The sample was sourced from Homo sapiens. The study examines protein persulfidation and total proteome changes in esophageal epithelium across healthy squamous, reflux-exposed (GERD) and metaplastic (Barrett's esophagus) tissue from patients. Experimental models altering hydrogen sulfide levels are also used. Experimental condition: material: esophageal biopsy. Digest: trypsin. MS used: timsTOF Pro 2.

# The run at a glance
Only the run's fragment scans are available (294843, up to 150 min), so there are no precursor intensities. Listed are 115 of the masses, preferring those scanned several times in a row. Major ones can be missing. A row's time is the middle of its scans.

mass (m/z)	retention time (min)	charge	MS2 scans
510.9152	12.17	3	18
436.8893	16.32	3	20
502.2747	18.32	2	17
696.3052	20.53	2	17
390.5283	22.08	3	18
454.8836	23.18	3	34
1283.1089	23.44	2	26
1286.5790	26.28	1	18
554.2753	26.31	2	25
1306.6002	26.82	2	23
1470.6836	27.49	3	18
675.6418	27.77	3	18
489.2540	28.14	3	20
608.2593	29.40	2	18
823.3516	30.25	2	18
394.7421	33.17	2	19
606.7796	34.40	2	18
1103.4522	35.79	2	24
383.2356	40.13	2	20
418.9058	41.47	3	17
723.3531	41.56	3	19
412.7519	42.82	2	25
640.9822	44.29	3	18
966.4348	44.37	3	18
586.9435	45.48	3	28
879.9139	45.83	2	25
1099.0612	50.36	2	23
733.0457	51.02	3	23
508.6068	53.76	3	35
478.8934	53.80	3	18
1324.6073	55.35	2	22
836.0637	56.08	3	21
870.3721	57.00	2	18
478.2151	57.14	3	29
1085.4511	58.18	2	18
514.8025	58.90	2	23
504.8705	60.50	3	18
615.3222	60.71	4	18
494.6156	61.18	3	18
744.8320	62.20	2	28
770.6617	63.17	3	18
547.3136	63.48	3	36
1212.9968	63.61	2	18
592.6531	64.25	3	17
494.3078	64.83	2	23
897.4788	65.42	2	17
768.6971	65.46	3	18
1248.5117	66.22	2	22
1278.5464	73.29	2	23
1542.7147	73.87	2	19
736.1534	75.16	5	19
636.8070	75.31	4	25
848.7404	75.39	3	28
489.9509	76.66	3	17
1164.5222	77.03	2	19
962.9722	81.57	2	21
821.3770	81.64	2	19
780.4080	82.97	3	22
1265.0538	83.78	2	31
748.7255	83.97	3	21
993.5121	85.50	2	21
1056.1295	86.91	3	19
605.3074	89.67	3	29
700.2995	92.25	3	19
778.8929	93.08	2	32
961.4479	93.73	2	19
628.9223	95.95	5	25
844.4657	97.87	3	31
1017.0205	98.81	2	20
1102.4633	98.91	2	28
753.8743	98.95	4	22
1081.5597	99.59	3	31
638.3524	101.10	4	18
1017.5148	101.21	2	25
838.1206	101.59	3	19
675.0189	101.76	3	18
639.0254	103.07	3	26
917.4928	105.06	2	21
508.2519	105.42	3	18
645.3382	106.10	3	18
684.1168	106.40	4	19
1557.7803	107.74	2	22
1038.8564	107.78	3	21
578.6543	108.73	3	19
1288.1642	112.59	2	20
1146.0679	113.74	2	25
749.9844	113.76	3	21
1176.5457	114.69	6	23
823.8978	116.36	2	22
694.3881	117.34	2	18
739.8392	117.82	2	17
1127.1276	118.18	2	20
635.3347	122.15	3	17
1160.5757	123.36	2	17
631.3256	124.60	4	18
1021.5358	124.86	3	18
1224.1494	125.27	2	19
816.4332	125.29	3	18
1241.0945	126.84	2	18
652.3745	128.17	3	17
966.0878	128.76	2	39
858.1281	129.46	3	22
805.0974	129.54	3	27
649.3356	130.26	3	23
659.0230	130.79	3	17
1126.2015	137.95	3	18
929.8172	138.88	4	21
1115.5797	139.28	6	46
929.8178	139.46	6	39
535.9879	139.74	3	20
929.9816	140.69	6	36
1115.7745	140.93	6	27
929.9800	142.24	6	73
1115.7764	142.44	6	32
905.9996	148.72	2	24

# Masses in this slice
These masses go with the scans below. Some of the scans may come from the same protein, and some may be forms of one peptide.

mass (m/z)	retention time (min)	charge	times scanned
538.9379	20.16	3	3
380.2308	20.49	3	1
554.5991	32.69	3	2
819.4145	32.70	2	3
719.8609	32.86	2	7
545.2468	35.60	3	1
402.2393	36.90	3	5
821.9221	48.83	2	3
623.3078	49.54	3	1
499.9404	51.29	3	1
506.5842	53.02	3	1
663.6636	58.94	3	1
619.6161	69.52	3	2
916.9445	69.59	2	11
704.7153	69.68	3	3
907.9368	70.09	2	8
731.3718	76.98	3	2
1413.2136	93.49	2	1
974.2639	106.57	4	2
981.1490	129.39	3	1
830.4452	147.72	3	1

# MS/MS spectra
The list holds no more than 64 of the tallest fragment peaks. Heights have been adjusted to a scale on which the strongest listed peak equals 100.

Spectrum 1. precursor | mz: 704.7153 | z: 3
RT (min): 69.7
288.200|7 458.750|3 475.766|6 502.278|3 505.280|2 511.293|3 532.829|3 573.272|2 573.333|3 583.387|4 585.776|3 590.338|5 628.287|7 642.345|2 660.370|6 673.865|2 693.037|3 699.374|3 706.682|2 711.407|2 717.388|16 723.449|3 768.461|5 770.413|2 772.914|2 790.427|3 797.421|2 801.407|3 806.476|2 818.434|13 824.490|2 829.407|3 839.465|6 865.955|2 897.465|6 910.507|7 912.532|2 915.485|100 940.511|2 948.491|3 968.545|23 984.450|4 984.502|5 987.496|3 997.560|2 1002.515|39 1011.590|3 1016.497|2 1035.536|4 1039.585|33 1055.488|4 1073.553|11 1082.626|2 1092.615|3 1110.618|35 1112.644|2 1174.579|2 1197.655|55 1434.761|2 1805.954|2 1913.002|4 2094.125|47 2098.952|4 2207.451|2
Assignments:
| m/z | ion |
|---|---|
| 288.200 | y(2) +IR |
| 573.333 | y(5) +AVD |
| 660.370 | y(6) +S |
| 717.388 | y(7) +G |
| 818.434 | y(8) +T |
| 915.485 | y(9) +P |
| 1002.515 | y(10) +S |
| 1073.553 | y(11) +A |
| 583.387 | b(5) |
| 824.490 | b(8) +PSG |
| 968.545 | b(10) +SG |
| 1039.585 | b(11) +A |
| 1110.618 | b(12) +A |
| 1197.655 | b(13) +S |
| 770.413 | b(17) 2+ |
| 642.345 | y(6)-H2O |
| 699.374 | y(7)-H2O |
| 801.407 | y(8)-NH3 |
| 897.465 | y(9)-H2O |
| 984.502 | y(10)-H2O |
| 806.476 | b(8)-H2O |
| 475.766 | b(10)-H2O 2+ |
| 511.293 | b(11)-H2O 2+ |
| 1092.615 | b(12)-H2O |
| 1434.761 | b(16)-H2O |
| 797.421 | b(18)-NH3 2+ |
| 1011.590 | a(11) |
| 1082.626 | a(12) |
Plausible peptides:
1. TVIRLPSGSGAASPTGSAVDIR 99%
Source protein: Neuroblast differentiation-associated protein AHNAK (AHNAK, Q09666)

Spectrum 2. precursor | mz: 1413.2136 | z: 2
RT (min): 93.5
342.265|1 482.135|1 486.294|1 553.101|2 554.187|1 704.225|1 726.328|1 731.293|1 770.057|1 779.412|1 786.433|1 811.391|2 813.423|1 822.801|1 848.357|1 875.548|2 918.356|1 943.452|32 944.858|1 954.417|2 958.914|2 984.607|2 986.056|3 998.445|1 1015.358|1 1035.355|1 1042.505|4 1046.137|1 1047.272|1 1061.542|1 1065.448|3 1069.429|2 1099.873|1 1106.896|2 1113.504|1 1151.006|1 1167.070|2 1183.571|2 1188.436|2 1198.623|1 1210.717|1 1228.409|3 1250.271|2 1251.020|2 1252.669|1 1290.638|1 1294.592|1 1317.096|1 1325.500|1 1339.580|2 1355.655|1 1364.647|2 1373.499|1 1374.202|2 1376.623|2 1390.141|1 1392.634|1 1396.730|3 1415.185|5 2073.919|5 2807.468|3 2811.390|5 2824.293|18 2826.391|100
Assignments:
| m/z | ion |
|---|---|
| 943.452 | y(9) |
| 1042.505 | y(10) +V |
| 1252.669 | y(12) +PI |
Plausible peptides:
1. EAEALLQSM(ox)GLTPESPIVPPPM(ox)SPSSK 60%
2. TGERPSQENGIQKHRTSLPAPMFSR picked at isotope +1 5%
3. other 35%
The fragments do not clearly separate these candidates.
Source protein: a variant or close relative of Cytoplasmic dynein 1 intermediate chain 2 (DYNC1I2, Q13409), if the peptide is right

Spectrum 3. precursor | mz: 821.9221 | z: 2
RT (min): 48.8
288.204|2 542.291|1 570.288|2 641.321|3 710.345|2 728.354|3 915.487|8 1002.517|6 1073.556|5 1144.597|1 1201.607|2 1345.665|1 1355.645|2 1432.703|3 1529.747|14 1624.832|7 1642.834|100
Relative to scan 1, the neutral mass is about 469.29 Da lighter. Shared peaks include scan 1's y(2), y(9), y(10) and y(11). Moved by the same mass: scan 1's b(11) to 570.288 (b(7) here), b(12) to 641.321 (b(8) here), b(13) to 728.354 (b(9) here).
Assignments:
| m/z | ion |
|---|---|
| 288.204 | y(2) +IR |
| 915.487 | y(9) |
| 1002.517 | y(10) +S |
| 1073.556 | y(11) +A |
| 1144.597 | y(12) +A |
| 1201.607 | y(13) +G |
| 1345.665 | y(15) +GS |
| 1432.703 | y(16) +S |
| 1529.747 | y(17) +P |
| 570.288 | b(7) |
| 641.321 | b(8) +A |
| 728.354 | b(9) +S |
| 1355.645 | b(16) |
| 710.345 | b(9)-H2O |
| 542.291 | a(7) |
| 1642.834 | parent |
Plausible peptides:
1. LPSGSGAASPTGSAVDIR 99%
Source protein: Neuroblast differentiation-associated protein AHNAK (AHNAK, Q09666)

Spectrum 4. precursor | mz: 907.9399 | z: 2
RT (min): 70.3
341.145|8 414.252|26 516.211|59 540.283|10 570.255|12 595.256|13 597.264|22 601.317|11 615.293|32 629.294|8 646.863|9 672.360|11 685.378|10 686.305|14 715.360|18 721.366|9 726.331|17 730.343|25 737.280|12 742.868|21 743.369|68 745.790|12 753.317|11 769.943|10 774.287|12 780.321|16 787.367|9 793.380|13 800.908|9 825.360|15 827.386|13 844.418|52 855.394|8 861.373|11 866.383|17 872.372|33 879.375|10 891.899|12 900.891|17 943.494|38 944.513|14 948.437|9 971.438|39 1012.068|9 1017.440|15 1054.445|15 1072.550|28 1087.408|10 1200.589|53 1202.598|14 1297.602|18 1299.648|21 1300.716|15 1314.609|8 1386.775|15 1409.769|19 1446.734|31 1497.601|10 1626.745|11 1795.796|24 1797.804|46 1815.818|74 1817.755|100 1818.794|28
Assignments:
| m/z | ion |
|---|---|
| 414.252 | y(4) |
| 743.369 | y(7) +QNS |
| 844.418 | y(8) +T |
| 943.494 | y(9) +V |
| 1072.550 | y(10) +E |
| 1200.589 | y(11) +Q |
| 1299.648 | y(12) +V |
| 1446.734 | y(13) +F |
| 516.211 | b(5) |
| 872.372 | b(8) +VQE |
| 971.438 | b(9) +V |
| 1314.609 | b(12) +TQN |
| 827.386 | y(8)-NH3 |
| 715.360 | y(13)-NH3 2+ |
| 597.264 | b(6)-H2O |
Plausible peptides:
1. D(-h2o)DGVFVQEVTQNSPAAR 45%
2. DD(-h2o)GVFVQEVTQNSPAAR 45%
The peaks do not settle the modification site.
Source protein: Neuroblast differentiation-associated protein AHNAK (AHNAK, Q09666)

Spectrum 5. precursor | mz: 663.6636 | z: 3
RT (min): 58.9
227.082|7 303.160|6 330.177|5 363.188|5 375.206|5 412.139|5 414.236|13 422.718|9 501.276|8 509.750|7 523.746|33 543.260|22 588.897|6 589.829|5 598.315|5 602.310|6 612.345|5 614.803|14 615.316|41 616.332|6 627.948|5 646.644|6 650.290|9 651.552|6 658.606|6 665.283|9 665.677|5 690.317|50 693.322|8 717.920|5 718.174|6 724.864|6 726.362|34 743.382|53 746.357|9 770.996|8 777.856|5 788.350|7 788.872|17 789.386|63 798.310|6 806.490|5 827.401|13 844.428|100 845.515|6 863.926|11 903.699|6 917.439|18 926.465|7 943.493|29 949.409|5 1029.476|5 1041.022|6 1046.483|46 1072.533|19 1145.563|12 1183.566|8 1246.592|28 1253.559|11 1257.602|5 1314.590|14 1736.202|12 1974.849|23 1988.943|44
Assignments:
| m/z | ion |
|---|---|
| 501.276 | y(5) |
| 615.316 | y(6) +N |
| 743.382 | y(7) +Q |
| 844.428 | y(8) +T |
| 422.718 | y(8) 2+ |
| 943.493 | y(9) +V |
| 1072.533 | y(10) +E |
| 543.260 | b(5) |
| 690.317 | b(6) +F |
| 789.386 | b(7) +V |
| 917.439 | b(8) +Q |
| 1046.483 | b(9) +E |
| 523.746 | b(9) 2+ |
| 1145.563 | b(10) +V |
| 1246.592 | b(11) +T |
| 726.362 | y(7)-NH3 |
| 363.188 | y(7)-H2O 2+ |
| 827.401 | y(8)-NH3 |
| 926.465 | y(9)-NH3 |
| 1183.566 | y(11)-NH3 |
| 1029.476 | b(9)-NH3 |
| 614.803 | b(11)-H2O 2+ |
Plausible peptides:
1. RDDGVFVQEVTQNSPAAR 99%
Source protein: Neuroblast differentiation-associated protein AHNAK (AHNAK, Q09666)

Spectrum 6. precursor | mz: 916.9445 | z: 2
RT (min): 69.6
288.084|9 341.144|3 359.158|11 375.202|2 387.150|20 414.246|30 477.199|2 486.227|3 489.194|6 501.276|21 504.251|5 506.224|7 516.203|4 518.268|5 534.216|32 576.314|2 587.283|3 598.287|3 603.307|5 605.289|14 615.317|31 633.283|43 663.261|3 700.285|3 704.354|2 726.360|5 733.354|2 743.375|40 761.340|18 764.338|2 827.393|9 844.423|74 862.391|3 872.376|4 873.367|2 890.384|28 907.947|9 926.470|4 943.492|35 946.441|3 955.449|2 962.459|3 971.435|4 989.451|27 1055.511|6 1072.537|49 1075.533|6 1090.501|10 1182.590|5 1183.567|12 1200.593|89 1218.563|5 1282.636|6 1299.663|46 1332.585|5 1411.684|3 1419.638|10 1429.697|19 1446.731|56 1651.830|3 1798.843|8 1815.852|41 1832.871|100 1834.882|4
Against scan 5, this peptide measures about 156.09 Da lighter. Recurring here: scan 5's y(5), y(6), y(7), y(8), y(9) and y(10). Moved by the same mass: that scan's b(6) to 534.216 (b(5) here), b(7) to 633.283 (b(6) here), b(8) to 761.340 (b(7) here), b(9) to 890.384 (b(8) here), b(10) to 989.451 (b(9) here).
Assignments:
| m/z | ion |
|---|---|
| 414.246 | y(4) |
| 501.276 | y(5) +S |
| 615.317 | y(6) +N |
| 743.375 | y(7) +Q |
| 844.423 | y(8) +T |
| 943.492 | y(9) +V |
| 1072.537 | y(10) +E |
| 1200.593 | y(11) +Q |
| 1299.663 | y(12) +V |
| 1446.731 | y(13) +F |
| 288.084 | b(3) +DDG |
| 387.150 | b(4) +V |
| 534.216 | b(5) +F |
| 633.283 | b(6) +V |
| 761.340 | b(7) +Q |
| 890.384 | b(8) +E |
| 989.451 | b(9) +V |
| 1090.501 | b(10) +T |
| 1218.563 | b(11) +Q |
| 1332.585 | b(12) +N |
| 1419.638 | b(13) +S |
| 598.287 | y(6)-NH3 |
| 726.360 | y(7)-NH3 |
| 827.393 | y(8)-NH3 |
| 926.470 | y(9)-NH3 |
| 1055.511 | y(10)-NH3 |
| 1182.590 | y(11)-H2O |
| 1183.567 | y(11)-NH3 |
| 1282.636 | y(12)-NH3 |
| 1429.697 | y(13)-NH3 |
| 516.203 | b(5)-H2O |
| 872.376 | b(8)-H2O |
| 873.367 | b(8)-NH3 |
| 971.435 | b(9)-H2O |
| 506.224 | a(5) |
| 605.289 | a(6) |
| 733.354 | a(7) |
| 862.391 | a(8) |
| 907.947 | parent-H2O 2+ |
| 1832.871 | parent |
| 375.202 | int. FVQ |
Plausible peptides:
1. DDGVFVQEVTQNSPAAR 99%
Source protein: Neuroblast differentiation-associated protein AHNAK (AHNAK, Q09666)

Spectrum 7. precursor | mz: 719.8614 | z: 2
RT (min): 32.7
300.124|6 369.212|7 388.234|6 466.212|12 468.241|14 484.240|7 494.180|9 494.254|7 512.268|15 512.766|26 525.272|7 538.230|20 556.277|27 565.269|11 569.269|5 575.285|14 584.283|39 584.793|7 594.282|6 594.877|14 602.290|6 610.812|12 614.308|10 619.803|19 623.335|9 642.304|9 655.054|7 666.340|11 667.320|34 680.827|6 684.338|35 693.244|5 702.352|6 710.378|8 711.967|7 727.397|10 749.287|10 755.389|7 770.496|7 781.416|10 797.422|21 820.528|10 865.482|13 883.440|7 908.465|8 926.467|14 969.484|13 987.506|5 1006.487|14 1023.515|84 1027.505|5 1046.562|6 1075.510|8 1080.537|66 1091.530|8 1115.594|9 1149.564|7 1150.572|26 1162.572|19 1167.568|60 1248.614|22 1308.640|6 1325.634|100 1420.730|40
Assignments:
| m/z | ion |
|---|---|
| 556.277 | y(6) |
| 684.338 | y(7) +Q |
| 797.422 | y(8) +L |
| 926.467 | y(9) +E |
| 1023.515 | y(10) +P |
| 1080.537 | y(11) +G |
| 1167.568 | y(12) +S |
| 584.283 | y(12) 2+ |
| 619.803 | y(13) 2+ +A |
| 1325.634 | y(14) +S |
| 642.304 | b(7) |
| 755.389 | b(8) +L |
| 883.440 | b(9) +Q |
| 1006.487 | y(10)-NH3 |
| 1149.564 | y(12)-H2O |
| 575.285 | y(12)-H2O 2+ |
| 614.308 | a(7) |
| 727.397 | a(8) |
| 468.241 | int. PELQ |
Plausible peptides:
1. ISASGPELQGAGHSK 99%
Source protein: Neuroblast differentiation-associated protein AHNAK (AHNAK, Q09666)

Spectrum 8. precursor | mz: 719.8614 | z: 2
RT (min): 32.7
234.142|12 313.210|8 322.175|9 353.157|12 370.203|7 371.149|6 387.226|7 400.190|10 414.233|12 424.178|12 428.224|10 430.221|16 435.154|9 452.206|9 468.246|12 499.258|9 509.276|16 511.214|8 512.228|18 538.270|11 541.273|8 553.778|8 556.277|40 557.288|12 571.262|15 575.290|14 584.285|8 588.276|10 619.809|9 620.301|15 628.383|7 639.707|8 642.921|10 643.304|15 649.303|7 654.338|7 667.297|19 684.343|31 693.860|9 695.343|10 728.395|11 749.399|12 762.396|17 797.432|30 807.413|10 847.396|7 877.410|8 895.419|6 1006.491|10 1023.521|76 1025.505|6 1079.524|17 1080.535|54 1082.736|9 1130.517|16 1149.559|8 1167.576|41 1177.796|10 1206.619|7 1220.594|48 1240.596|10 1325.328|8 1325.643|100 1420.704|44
Same precursor as scan 7 and at about the same time. Recurring here: that scan's y(7), y(8), y(10), y(11), y(12), y(12) 2+, y(13) 2+ and y(14).
Assignments:
| m/z | ion |
|---|---|
| 234.142 | y(2) +SK |
| 428.224 | y(4) +GH |
| 499.258 | y(5) +A |
| 556.277 | y(6) +G |
| 684.343 | y(7) +Q |
| 797.432 | y(8) +L |
| 1023.521 | y(10) +PE |
| 1080.535 | y(11) +G |
| 1167.576 | y(12) +S |
| 584.285 | y(12) 2+ |
| 619.809 | y(13) 2+ +A |
| 1325.643 | y(14) +S |
| 538.270 | y(6)-H2O |
| 1006.491 | y(10)-NH3 |
| 1149.559 | y(12)-H2O |
| 575.290 | y(12)-H2O 2+ |
| 1220.594 | y(13)-H2O |
| 353.157 | int. AGHS |
| 468.246 | int. PELQ |
Plausible peptides:
1. ISASGPELQGAGHSK 99%
Source protein: Neuroblast differentiation-associated protein AHNAK (AHNAK, Q09666)

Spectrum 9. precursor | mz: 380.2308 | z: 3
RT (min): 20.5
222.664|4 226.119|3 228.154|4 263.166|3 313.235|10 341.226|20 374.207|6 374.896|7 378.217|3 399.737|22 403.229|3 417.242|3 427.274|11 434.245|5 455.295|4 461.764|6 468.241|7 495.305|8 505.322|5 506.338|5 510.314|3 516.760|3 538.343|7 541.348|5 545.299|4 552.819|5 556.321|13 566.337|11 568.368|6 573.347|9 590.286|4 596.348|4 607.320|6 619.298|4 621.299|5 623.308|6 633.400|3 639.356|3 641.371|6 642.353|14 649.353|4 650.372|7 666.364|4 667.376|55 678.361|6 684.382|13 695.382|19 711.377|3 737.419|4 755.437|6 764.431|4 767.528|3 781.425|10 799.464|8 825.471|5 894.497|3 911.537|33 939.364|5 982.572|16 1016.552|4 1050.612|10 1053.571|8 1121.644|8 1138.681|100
Assignments:
| m/z | ion |
|---|---|
| 573.347 | y(4) |
| 399.737 | y(6) 2+ +PQ |
| 911.537 | y(7) +L |
| 341.226 | b(3) +ARL |
| 566.337 | b(5) +PQ |
| 695.382 | b(6) +E |
| 427.274 | y(3)-NH3 |
| 556.321 | y(4)-NH3 |
| 684.382 | y(5)-NH3 |
| 781.425 | y(6)-NH3 |
| 1050.612 | y(8)-NH3 |
| 678.361 | b(6)-NH3 |
| 313.235 | a(3) |
| 538.343 | a(5) |
| 1138.681 | parent |
| 468.241 | int. LPQE |
| 495.305 | int. RLPQ |
Plausible peptides:
1. ARLPQEIRR 98%
Source protein: 1-phosphatidylinositol 4,5-bisphosphate phosphodiesterase beta-3 (PLCB3, Q01970)

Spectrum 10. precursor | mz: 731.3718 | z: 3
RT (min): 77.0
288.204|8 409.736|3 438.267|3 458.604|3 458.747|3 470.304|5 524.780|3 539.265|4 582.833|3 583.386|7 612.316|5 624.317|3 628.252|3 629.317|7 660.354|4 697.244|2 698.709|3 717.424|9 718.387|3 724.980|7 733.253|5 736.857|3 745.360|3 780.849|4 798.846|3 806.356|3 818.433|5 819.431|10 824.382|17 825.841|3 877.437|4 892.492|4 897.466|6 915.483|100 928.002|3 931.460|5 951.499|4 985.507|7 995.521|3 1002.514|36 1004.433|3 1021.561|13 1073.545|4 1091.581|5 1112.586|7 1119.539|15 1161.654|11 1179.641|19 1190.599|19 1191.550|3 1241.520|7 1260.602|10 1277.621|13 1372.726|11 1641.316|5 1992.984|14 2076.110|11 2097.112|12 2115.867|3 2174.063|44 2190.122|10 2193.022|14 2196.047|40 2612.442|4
Assignments:
| m/z | ion |
|---|---|
| 288.204 | y(2) +IR |
| 660.354 | y(6) |
| 818.433 | y(8) +TG |
| 915.483 | y(9) +P |
| 1002.514 | y(10) +S |
| 1073.545 | y(11) +A |
| 470.304 | b(4) |
| 583.386 | b(5) +L |
| 1119.539 | b(11) |
| 1190.599 | b(12) +A |
| 1277.621 | b(13) +S |
| 897.466 | y(9)-H2O |
| 985.507 | y(10)-NH3 |
| 931.460 | y(19)-NH3 2+ |
| 1021.561 | b(11)-H3PO4 |
| 1179.641 | b(13)-H3PO4 |
| 1260.602 | b(13)-NH3 |
| 698.709 | parent-H3PO4 3+ |
Plausible peptides:
1. TVIRLPSGS(ph)GAASPTGSAVDIR 50%
2. TVIRLPS(ph)GSGAASPTGSAVDIR 40%
The peaks do not settle the modification site.
Source protein: Neuroblast differentiation-associated protein AHNAK (AHNAK, Q09666)

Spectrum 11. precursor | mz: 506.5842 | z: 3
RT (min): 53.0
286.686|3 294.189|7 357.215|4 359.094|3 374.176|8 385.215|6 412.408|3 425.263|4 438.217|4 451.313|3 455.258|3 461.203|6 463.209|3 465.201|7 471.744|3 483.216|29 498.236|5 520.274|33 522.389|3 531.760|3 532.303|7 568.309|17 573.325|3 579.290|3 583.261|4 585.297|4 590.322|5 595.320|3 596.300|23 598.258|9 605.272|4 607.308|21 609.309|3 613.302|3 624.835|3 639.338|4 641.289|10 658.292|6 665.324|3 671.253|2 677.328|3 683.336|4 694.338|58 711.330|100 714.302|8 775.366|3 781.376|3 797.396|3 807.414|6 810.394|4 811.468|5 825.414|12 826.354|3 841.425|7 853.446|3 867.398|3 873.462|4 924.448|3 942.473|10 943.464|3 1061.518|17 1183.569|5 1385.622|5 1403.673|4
Assignments:
| m/z | ion |
|---|---|
| 520.274 | y(4) |
| 607.308 | y(5) +S |
| 694.338 | y(6) +S |
| 807.414 | y(7) +I |
| 483.216 | b(5) |
| 596.300 | b(6) +I |
| 711.330 | b(7) +D |
| 465.201 | b(5)-H2O |
| 677.328 | b(13)-H2O 2+ |
| 568.309 | a(6) |
| 683.336 | a(7) |
| 461.203 | int. SPEF |
Plausible peptides:
1. (pyro)-EGAKDIDISSPEFK 40%
2. other 60%
Source protein: Neuroblast differentiation-associated protein AHNAK (AHNAK, Q09666), if the peptide is right

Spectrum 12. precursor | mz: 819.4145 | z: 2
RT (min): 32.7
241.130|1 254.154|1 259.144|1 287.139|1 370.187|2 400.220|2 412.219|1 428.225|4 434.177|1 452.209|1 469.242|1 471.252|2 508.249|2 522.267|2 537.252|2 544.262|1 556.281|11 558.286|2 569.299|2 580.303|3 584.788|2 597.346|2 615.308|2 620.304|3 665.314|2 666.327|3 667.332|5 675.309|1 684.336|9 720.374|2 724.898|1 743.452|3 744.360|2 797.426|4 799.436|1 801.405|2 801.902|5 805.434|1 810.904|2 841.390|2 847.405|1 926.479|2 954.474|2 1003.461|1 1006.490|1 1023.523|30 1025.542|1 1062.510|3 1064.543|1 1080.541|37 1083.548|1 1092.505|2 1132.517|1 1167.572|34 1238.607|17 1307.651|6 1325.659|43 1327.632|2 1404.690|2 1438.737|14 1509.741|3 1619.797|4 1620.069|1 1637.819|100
Relative to scan 7, the neutral mass is about 199.11 Da heavier. Shared peaks include that scan's y(6), y(7), y(8), y(9), y(10), y(11), y(12) and y(14). Shifted by that mass: that scan's b(8) to 954.474 (b(11) here).
Assignments:
| m/z | ion |
|---|---|
| 428.225 | y(4) |
| 556.281 | y(6) +GA |
| 684.336 | y(7) +Q |
| 797.426 | y(8) +L |
| 926.479 | y(9) +E |
| 1023.523 | y(10) +P |
| 1080.541 | y(11) +G |
| 1167.572 | y(12) +S |
| 1238.607 | y(13) +A |
| 1325.659 | y(14) +S |
| 1438.737 | y(15) +I |
| 1509.741 | y(16) +A |
| 400.220 | b(5) |
| 471.252 | b(6) +A |
| 558.286 | b(7) +S |
| 615.308 | b(8) +G |
| 841.390 | b(10) +PE |
| 954.474 | b(11) +L |
| 1404.690 | b(16) |
| 666.327 | y(7)-H2O |
| 1006.490 | y(10)-NH3 |
| 1307.651 | y(14)-H2O |
| 1064.543 | b(12)-H2O |
| 810.904 | parent-NH3 2+ |
| 1637.819 | parent |
Plausible peptides:
1. AGAISASGPELQGAGHSK 99%
Source protein: Neuroblast differentiation-associated protein AHNAK (AHNAK, Q09666)

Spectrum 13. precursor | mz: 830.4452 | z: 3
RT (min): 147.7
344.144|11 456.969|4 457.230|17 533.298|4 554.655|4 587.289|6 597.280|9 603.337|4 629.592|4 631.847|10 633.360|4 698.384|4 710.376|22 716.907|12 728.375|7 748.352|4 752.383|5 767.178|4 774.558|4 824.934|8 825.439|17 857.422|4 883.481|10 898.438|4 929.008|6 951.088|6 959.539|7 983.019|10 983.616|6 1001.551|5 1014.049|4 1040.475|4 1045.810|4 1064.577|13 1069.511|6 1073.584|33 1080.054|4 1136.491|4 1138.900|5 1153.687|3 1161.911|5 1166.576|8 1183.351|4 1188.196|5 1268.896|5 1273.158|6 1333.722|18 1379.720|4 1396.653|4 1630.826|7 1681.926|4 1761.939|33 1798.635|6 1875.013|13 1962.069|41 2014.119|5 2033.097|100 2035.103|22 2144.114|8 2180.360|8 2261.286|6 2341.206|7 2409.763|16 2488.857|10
Assignments:
| m/z | ion |
|---|---|
| 1064.577 | y(9) |
| 631.847 | y(11) 2+ +PT |
| 1333.722 | y(12) +A |
| 716.907 | y(13) 2+ +V |
| 824.934 | y(15) 2+ +SE |
| 1761.939 | y(16) +L |
| 1875.013 | y(17) +I |
| 1962.069 | y(18) +S |
| 2033.097 | y(19) +A |
| 1073.584 | y(20) 2+ +I |
| 344.144 | b(3) +DDL |
| 457.230 | b(4) +I |
| 728.375 | b(7) +ASI |
| 1630.826 | y(15)-H2O |
| 929.008 | y(17)-H2O 2+ |
| 597.280 | b(6)-H2O |
| 710.376 | b(7)-H2O |
Plausible peptides:
1. DDLIASILSEVAPTPLDELRGHK 90%
Source protein: 1-phosphatidylinositol 4,5-bisphosphate phosphodiesterase beta-3 (PLCB3, Q01970)

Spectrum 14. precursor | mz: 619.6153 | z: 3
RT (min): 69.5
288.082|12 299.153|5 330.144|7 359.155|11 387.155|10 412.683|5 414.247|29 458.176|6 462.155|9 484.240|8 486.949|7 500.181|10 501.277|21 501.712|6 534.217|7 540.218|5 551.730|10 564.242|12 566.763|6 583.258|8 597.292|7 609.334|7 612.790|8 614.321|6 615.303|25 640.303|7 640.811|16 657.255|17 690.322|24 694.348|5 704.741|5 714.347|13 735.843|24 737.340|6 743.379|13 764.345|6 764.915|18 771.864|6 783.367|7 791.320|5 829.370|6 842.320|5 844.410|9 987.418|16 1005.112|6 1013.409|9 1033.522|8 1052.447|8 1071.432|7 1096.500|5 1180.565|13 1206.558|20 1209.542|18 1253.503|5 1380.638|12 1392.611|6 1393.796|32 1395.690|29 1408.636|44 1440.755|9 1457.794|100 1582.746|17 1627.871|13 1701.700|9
Relative to scan 6, the neutral mass is about 23.95 Da heavier. Recurring here: scan 6's b(3), b(4), b(5), y(4), y(5) and y(7). Moved by the same mass: scan 6's b(9) to 1013.409, y(10) to 1096.500.
Assignments:
| m/z | ion |
|---|---|
| 414.247 | y(4) |
| 501.277 | y(5) +S |
| 743.379 | y(7) +QN |
| 1096.500 | y(10) +E(al)VT |
| 612.790 | y(11) 2+ +Q |
| 735.843 | y(13) 2+ +FV |
| 288.082 | b(3) +DDG |
| 387.155 | b(4) +V |
| 534.217 | b(5) +F |
| 1013.409 | b(9) |
| 299.153 | y(6)-H2O 2+ |
| 1206.558 | y(11)-H2O |
| 359.155 | a(4) |
Plausible peptides:
1. DDGVFVQEVTQNSPAAR with an aluminium ion in place of three protons (+23.958 Da) (unlocalised) 90%
Source protein: Neuroblast differentiation-associated protein AHNAK (AHNAK, Q09666)

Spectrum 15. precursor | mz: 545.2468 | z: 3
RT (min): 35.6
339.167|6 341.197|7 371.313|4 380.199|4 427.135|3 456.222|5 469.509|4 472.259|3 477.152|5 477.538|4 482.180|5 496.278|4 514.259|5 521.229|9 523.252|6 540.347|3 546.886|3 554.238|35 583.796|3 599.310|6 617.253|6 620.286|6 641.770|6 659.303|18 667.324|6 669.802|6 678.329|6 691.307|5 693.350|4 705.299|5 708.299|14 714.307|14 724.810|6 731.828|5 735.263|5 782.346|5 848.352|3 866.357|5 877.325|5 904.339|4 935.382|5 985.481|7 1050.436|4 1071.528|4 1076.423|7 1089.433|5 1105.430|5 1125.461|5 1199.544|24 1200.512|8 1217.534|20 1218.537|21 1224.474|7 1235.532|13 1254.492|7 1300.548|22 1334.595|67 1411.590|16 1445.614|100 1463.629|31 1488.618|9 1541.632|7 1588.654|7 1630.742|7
Assignments:
| m/z | ion |
|---|---|
| 341.197 | y(3) +HGK |
| 456.222 | y(4) +D |
| 866.357 | y(8) |
| 1050.436 | y(10) +PS |
| 554.238 | y(11) 2+ +G |
| 1235.532 | y(12) +Q |
| 1334.595 | y(13) +V |
| 1463.629 | y(14) +E |
| 735.263 | y(7)-H2O |
| 848.352 | y(8)-H2O |
| 935.382 | y(9)-H2O |
| 1089.433 | y(11)-H2O |
| 1217.534 | y(12)-H2O |
| 1445.614 | y(14)-H2O |
| 1218.537 | y(12)-H2O M+1 |
Plausible peptides:
1. AVEVQGPSLESGDHGK plus an aluminium ion in place of three protons (+23.958 Da), site not determined 90%
Source protein: Neuroblast differentiation-associated protein AHNAK (AHNAK, Q09666)

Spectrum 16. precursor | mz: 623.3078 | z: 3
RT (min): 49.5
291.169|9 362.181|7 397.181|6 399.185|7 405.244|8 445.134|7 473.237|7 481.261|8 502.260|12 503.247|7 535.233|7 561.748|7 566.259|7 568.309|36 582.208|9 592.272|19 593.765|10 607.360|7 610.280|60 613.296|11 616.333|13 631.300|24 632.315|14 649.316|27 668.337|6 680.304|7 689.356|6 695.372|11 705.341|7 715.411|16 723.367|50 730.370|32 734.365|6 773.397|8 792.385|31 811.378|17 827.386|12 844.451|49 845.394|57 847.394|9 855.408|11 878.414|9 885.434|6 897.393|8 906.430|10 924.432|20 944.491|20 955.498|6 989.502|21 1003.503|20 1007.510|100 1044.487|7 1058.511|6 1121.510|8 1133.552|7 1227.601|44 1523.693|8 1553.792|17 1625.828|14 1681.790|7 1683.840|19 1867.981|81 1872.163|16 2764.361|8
Assignments:
| m/z | ion |
|---|---|
| 291.169 | y(3) +SGK |
| 502.260 | y(5) +T(-h2o)Q |
| 631.300 | y(6) +E |
| 730.370 | y(7) +V |
| 845.394 | y(8) +D |
| 1058.511 | y(10) +NV |
| 610.280 | b(5) |
| 723.367 | b(6) +I |
| 362.181 | b(6) 2+ |
| 924.432 | b(8) +SN |
| 613.296 | y(6)-H2O |
| 827.386 | y(8)-H2O |
| 592.272 | b(5)-H2O |
| 792.385 | b(7)-H2O |
| 906.430 | b(8)-H2O |
| 503.247 | b(9)-H2O 2+ |
| 1121.510 | b(10)-NH3 |
| 695.372 | a(6) |
Plausible peptides:
1. HELTEISNVDVET(-h2o)QSGK 70%
2. HELTEISNVDVETQS(-h2o)GK 10%
3. HELTEISNVDVE(-h2o)TQSGK 5%
4. other 15%
The peaks do not settle the modification site.
Source protein: Neuroblast differentiation-associated protein AHNAK (AHNAK, Q09666)

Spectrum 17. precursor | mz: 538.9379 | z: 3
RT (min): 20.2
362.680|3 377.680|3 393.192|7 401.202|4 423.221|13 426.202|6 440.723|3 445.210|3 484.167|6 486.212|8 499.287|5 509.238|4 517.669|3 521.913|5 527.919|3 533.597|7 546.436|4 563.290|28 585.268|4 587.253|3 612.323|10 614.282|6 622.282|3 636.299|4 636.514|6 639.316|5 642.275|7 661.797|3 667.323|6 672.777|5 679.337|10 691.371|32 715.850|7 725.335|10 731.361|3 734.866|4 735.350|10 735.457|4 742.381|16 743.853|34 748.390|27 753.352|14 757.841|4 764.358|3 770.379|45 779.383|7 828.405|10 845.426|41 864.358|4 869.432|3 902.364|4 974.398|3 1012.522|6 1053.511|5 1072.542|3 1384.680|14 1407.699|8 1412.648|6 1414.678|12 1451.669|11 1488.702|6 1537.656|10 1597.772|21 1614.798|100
Assignments:
| m/z | ion |
|---|---|
| 563.290 | y(4) |
| 845.426 | y(7) +PGQ |
| 423.221 | y(7) 2+ |
| 743.853 | y(13) 2+ |
| 770.379 | b(7) |
| 828.405 | y(7)-NH3 |
| 1053.511 | y(9)-H2O |
| 1412.648 | y(12)-NH3 |
| 735.350 | y(13)-NH3 2+ |
| 753.352 | b(7)-NH3 |
| 742.381 | a(7) |
| 1614.798 | parent |
| 509.238 | int. PEPGQ |
Plausible peptides:
1. KGDRSPEPGQTWTR 60%
2. other 40%
Source protein: Neuroblast differentiation-associated protein AHNAK (AHNAK, Q09666), if the peptide is right

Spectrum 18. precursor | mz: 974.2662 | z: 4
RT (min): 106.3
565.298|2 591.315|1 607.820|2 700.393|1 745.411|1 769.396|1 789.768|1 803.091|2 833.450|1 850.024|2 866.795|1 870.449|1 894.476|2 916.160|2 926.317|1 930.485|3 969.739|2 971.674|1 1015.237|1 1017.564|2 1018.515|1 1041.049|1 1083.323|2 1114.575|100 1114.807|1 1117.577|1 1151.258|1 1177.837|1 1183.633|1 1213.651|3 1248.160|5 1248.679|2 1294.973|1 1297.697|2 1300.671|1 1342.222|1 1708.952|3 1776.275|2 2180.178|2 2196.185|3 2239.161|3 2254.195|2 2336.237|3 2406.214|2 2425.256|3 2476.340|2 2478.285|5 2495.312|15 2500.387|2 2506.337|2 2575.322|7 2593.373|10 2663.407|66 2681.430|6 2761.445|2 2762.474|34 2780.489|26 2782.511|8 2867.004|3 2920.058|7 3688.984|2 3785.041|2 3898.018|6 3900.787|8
Assignments:
| m/z | ion |
|---|---|
| 745.411 | y(7) |
| 930.485 | y(9) +AN |
| 1114.575 | y(11) +PS |
| 1213.651 | y(12) +V |
| 1300.671 | y(13) +S |
| 916.160 | y(27) 3+ |
| 769.396 | b(8) |
| 2239.161 | b(23) |
| 2495.312 | b(25) +LE(me) |
| 1248.160 | b(25) 2+ |
| 1297.697 | b(26) 2+ +V |
| 2681.430 | b(27) +S |
| 894.476 | b(27) 3+ |
| 2780.489 | b(28) +V |
| 565.298 | b(6)-H2O |
| 2478.285 | b(25)-NH3 |
| 2663.407 | b(27)-H2O |
| 2762.474 | b(28)-H2O |
Plausible peptides:
1. VSAPEVSVGHKGGKPGLTIQAPQLE(me)VSVPSANIEGLEGK 10%
2. VSAPEVSVGHKGGK(me)PGLTIQAPQLEVSVPSANIEGLEGK 10%
3. VSAPEVSVGHK(me)GGKPGLTIQAPQLEVSVPSANIEGLEGK 10%
4. other 70%
The peaks do not settle the modification site.
Source protein: Neuroblast differentiation-associated protein AHNAK (AHNAK, Q09666), if the peptide is right

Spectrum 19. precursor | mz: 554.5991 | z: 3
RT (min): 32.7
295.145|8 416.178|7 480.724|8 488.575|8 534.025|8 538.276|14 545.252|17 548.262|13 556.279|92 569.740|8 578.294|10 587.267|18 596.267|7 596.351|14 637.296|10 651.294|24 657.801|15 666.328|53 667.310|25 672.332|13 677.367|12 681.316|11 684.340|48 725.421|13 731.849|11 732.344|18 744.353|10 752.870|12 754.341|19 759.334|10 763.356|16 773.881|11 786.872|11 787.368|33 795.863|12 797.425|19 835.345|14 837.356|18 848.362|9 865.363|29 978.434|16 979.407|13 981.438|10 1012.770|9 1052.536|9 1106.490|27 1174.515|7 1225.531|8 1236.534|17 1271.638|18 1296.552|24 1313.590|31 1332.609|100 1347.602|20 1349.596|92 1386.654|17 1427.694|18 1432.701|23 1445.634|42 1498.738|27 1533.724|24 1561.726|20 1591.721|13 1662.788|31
Assignments:
| m/z | ion |
|---|---|
| 556.279 | y(6) |
| 684.340 | y(7) +Q |
| 797.425 | y(8) +L |
| 596.267 | y(12) 2+ |
| 1349.596 | y(14) +SA |
| 731.849 | y(15) 2+ +I |
| 1533.724 | y(16) +A |
| 795.863 | y(17) 2+ +G |
| 865.363 | b(10) |
| 978.434 | b(11) +L |
| 1106.490 | b(12) +Q |
| 538.276 | y(6)-H2O |
| 666.328 | y(7)-H2O |
| 667.310 | y(7)-NH3 |
| 1174.515 | y(12)-NH3 |
| 587.267 | y(12)-H2O 2+ |
| 1445.634 | y(15)-NH3 |
| 786.872 | y(17)-H2O 2+ |
| 787.368 | y(17)-NH3 2+ |
| 732.344 | y(15) 2+ M+1 |
Plausible peptides:
1. AGAISASGPELQGAGHSK and an aluminium ion in place of three protons (+23.958 Da), position not fixed by the fragments 40%
2. other 60%
Source protein: Neuroblast differentiation-associated protein AHNAK (AHNAK, Q09666), if the peptide is right

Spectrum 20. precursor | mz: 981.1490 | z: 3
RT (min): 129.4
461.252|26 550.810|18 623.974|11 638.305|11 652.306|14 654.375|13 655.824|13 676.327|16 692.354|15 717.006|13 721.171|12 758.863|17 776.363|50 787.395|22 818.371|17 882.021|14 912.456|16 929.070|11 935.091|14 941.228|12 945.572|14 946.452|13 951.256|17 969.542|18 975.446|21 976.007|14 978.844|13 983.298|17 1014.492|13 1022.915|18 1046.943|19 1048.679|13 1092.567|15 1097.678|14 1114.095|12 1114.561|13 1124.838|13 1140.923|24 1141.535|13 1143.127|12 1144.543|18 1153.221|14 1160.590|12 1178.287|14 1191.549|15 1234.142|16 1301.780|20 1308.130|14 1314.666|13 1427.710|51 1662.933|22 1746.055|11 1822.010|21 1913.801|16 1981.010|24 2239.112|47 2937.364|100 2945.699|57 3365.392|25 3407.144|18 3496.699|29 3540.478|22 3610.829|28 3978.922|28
Assignments:
| m/z | ion |
|---|---|
| 776.363 | y(7) |
| 1141.535 | y(10) +FM(ox)A |
| 1191.549 | y(22) 2+ |
| 461.252 | b(4) |
| 676.327 | y(12)-NH3 2+ |
Plausible peptides:
1. LM(ox)TVVSGPDPVNTVFLNFM(ox)AVQDDTAK 50%
2. other 50%
Source protein: 1-phosphatidylinositol 4,5-bisphosphate phosphodiesterase beta-3 (PLCB3, Q01970), if the peptide is right

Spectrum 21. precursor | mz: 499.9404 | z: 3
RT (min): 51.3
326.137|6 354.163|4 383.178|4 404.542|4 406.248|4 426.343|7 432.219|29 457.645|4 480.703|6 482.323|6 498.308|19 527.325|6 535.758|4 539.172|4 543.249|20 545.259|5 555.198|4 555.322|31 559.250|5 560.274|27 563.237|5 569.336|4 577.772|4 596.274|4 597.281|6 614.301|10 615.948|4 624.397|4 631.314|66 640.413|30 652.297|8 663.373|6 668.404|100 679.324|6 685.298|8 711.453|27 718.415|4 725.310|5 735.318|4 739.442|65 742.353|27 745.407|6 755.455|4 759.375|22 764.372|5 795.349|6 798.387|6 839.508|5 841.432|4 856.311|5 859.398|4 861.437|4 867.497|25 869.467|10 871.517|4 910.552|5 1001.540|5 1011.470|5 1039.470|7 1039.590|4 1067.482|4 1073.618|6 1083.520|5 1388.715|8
Assignments:
| m/z | ion |
|---|---|
| 432.219 | y(4) |
| 560.274 | y(5) +Q |
| 631.314 | y(6) +A |
| 759.375 | y(7) +Q |
| 498.308 | b(4) |
| 555.322 | b(5) +G |
| 668.404 | b(6) +L |
| 739.442 | b(7) +A |
| 867.497 | b(8) +Q |
| 543.249 | y(5)-NH3 |
| 742.353 | y(7)-NH3 |
| 527.325 | a(5) |
| 640.413 | a(6) |
| 839.508 | a(8) |
Plausible peptides:
1. RLLDGLAQAQAEGR 99%
Source protein: 1-phosphatidylinositol 4,5-bisphosphate phosphodiesterase beta-3 (PLCB3, Q01970)

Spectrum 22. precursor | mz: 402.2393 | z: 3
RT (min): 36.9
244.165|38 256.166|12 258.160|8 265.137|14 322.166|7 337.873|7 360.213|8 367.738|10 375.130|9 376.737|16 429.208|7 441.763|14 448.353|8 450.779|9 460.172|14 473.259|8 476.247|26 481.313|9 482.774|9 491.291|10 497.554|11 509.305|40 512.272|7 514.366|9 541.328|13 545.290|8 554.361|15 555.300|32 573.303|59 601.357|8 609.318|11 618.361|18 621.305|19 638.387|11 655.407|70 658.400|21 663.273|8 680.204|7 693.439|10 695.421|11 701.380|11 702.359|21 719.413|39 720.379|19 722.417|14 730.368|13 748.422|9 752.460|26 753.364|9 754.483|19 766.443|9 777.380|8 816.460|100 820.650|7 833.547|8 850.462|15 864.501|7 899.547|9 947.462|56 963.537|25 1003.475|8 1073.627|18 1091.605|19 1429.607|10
Assignments:
| m/z | ion |
|---|---|
| 244.165 | y(2) +PK |
| 618.361 | y(5) +M(ox)KV |
| 719.413 | y(6) +T |
| 360.213 | y(6) 2+ |
| 816.460 | y(7) +P |
| 963.537 | y(8) +F |
| 473.259 | y(8)-H2O 2+ |
| 1073.627 | y(9)-H2O |
| 573.303 | int. PTM(ox)KV |
Plausible peptides:
1. IKFPTM(ox)KVPK 98%
Source protein: Neuroblast differentiation-associated protein AHNAK (AHNAK, Q09666)

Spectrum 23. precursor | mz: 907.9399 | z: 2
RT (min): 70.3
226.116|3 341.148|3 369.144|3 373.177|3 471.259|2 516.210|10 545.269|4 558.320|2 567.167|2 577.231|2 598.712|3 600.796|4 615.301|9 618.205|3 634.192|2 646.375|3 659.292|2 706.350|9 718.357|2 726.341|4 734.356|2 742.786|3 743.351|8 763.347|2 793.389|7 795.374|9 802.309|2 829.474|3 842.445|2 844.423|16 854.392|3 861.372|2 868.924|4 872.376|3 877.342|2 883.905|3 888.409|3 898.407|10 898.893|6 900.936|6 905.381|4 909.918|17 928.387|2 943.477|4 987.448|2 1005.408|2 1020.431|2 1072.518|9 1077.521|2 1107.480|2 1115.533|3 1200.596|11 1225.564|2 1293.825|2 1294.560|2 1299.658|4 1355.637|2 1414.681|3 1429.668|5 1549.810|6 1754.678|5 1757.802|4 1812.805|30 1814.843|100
Assignments:
| m/z | ion |
|---|---|
| 844.423 | y(8) |
| 943.477 | y(9) +V |
| 1072.518 | y(10) +E |
| 1200.596 | y(11) +Q |
| 600.796 | y(11) 2+ |
| 1299.658 | y(12) +V |
| 369.144 | b(4) |
| 516.210 | b(5) +F |
| 872.376 | b(8) +VQE |
| 726.341 | y(7)-NH3 |
| 793.389 | y(15)-NH3 2+ |
Plausible peptides:
1. D(-h2o)DGVFVQEVTQNSPAAR 20%
2. DD(-h2o)GVFVQEVTQNSPAAR 20%
3. other 60%
The peaks do not settle the modification site.
Source protein: Neuroblast differentiation-associated protein AHNAK (AHNAK, Q09666), if the peptide is right

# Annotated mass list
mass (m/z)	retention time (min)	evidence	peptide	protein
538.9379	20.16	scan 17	KGDRSPEPGQTWTR (uncertain)	AHNAK, if the peptide is right
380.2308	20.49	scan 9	ARLPQEIRR	PLCB3
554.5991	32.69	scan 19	AGAISASGPELQGAGHSK and an aluminium ion in place of three protons (+23.958 Da), position not fixed by the fragments (only a guess)	AHNAK, if the peptide is right
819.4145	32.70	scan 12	AGAISASGPELQGAGHSK	AHNAK
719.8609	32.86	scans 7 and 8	ISASGPELQGAGHSK	AHNAK
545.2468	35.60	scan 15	AVEVQGPSLESGDHGK + an aluminium ion in place of three protons (+23.958 Da) (site open)	AHNAK
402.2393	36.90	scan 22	IKFPTM(ox)KVPK	AHNAK
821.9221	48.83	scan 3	LPSGSGAASPTGSAVDIR	AHNAK
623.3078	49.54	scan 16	HELTEISNVDVET(-h2o)QSGK (site uncertain)	AHNAK
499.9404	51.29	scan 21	RLLDGLAQAQAEGR	PLCB3
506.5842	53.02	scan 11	(pyro)-EGAKDIDISSPEFK (only a guess)	AHNAK, if the peptide is right
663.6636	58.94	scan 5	RDDGVFVQEVTQNSPAAR	AHNAK
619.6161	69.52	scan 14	DDGVFVQEVTQNSPAAR, carrying an aluminium ion in place of three protons (+23.958 Da) at an undetermined site	AHNAK
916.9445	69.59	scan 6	DDGVFVQEVTQNSPAAR	AHNAK
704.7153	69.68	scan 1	TVIRLPSGSGAASPTGSAVDIR	AHNAK
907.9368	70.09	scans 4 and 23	D(-h2o)DGVFVQEVTQNSPAAR (site uncertain)	AHNAK
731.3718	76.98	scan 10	TVIRLPSGS(ph)GAASPTGSAVDIR (site uncertain)	AHNAK
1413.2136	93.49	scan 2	EAEALLQSM(ox)GLTPESPIVPPPM(ox)SPSSK (uncertain)	a variant or close relative of DYNC1I2, if the peptide is right
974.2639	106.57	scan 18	VSAPEVSVGHKGGKPGLTIQAPQLE(me)VSVPSANIEGLEGK (only a guess)	AHNAK, if the peptide is right
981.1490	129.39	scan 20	LM(ox)TVVSGPDPVNTVFLNFM(ox)AVQDDTAK (uncertain)	PLCB3, if the peptide is right
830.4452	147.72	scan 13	DDLIASILSEVAPTPLDELRGHK	PLCB3

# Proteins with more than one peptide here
- Scans 1, 3, 4, 5, 6, 7, 8, 10, 12, 14, 15, 16 and 22: 9 peptides of Neuroblast differentiation-associated protein AHNAK (AHNAK, Q09666). These scans cover residues 28-45, 187-243 and 288-313 of its 5890 residues. Scans 11, 17, 18, 19 and 23 may belong here too.
- Scans 9, 13 and 21: 3 peptides of 1-phosphatidylinositol 4,5-bisphosphate phosphodiesterase beta-3 (PLCB3, Q01970). These scans cover residues 939-961, 991-1004 and 1181-1189 of its 1234 residues. Scan 20 may belong here too.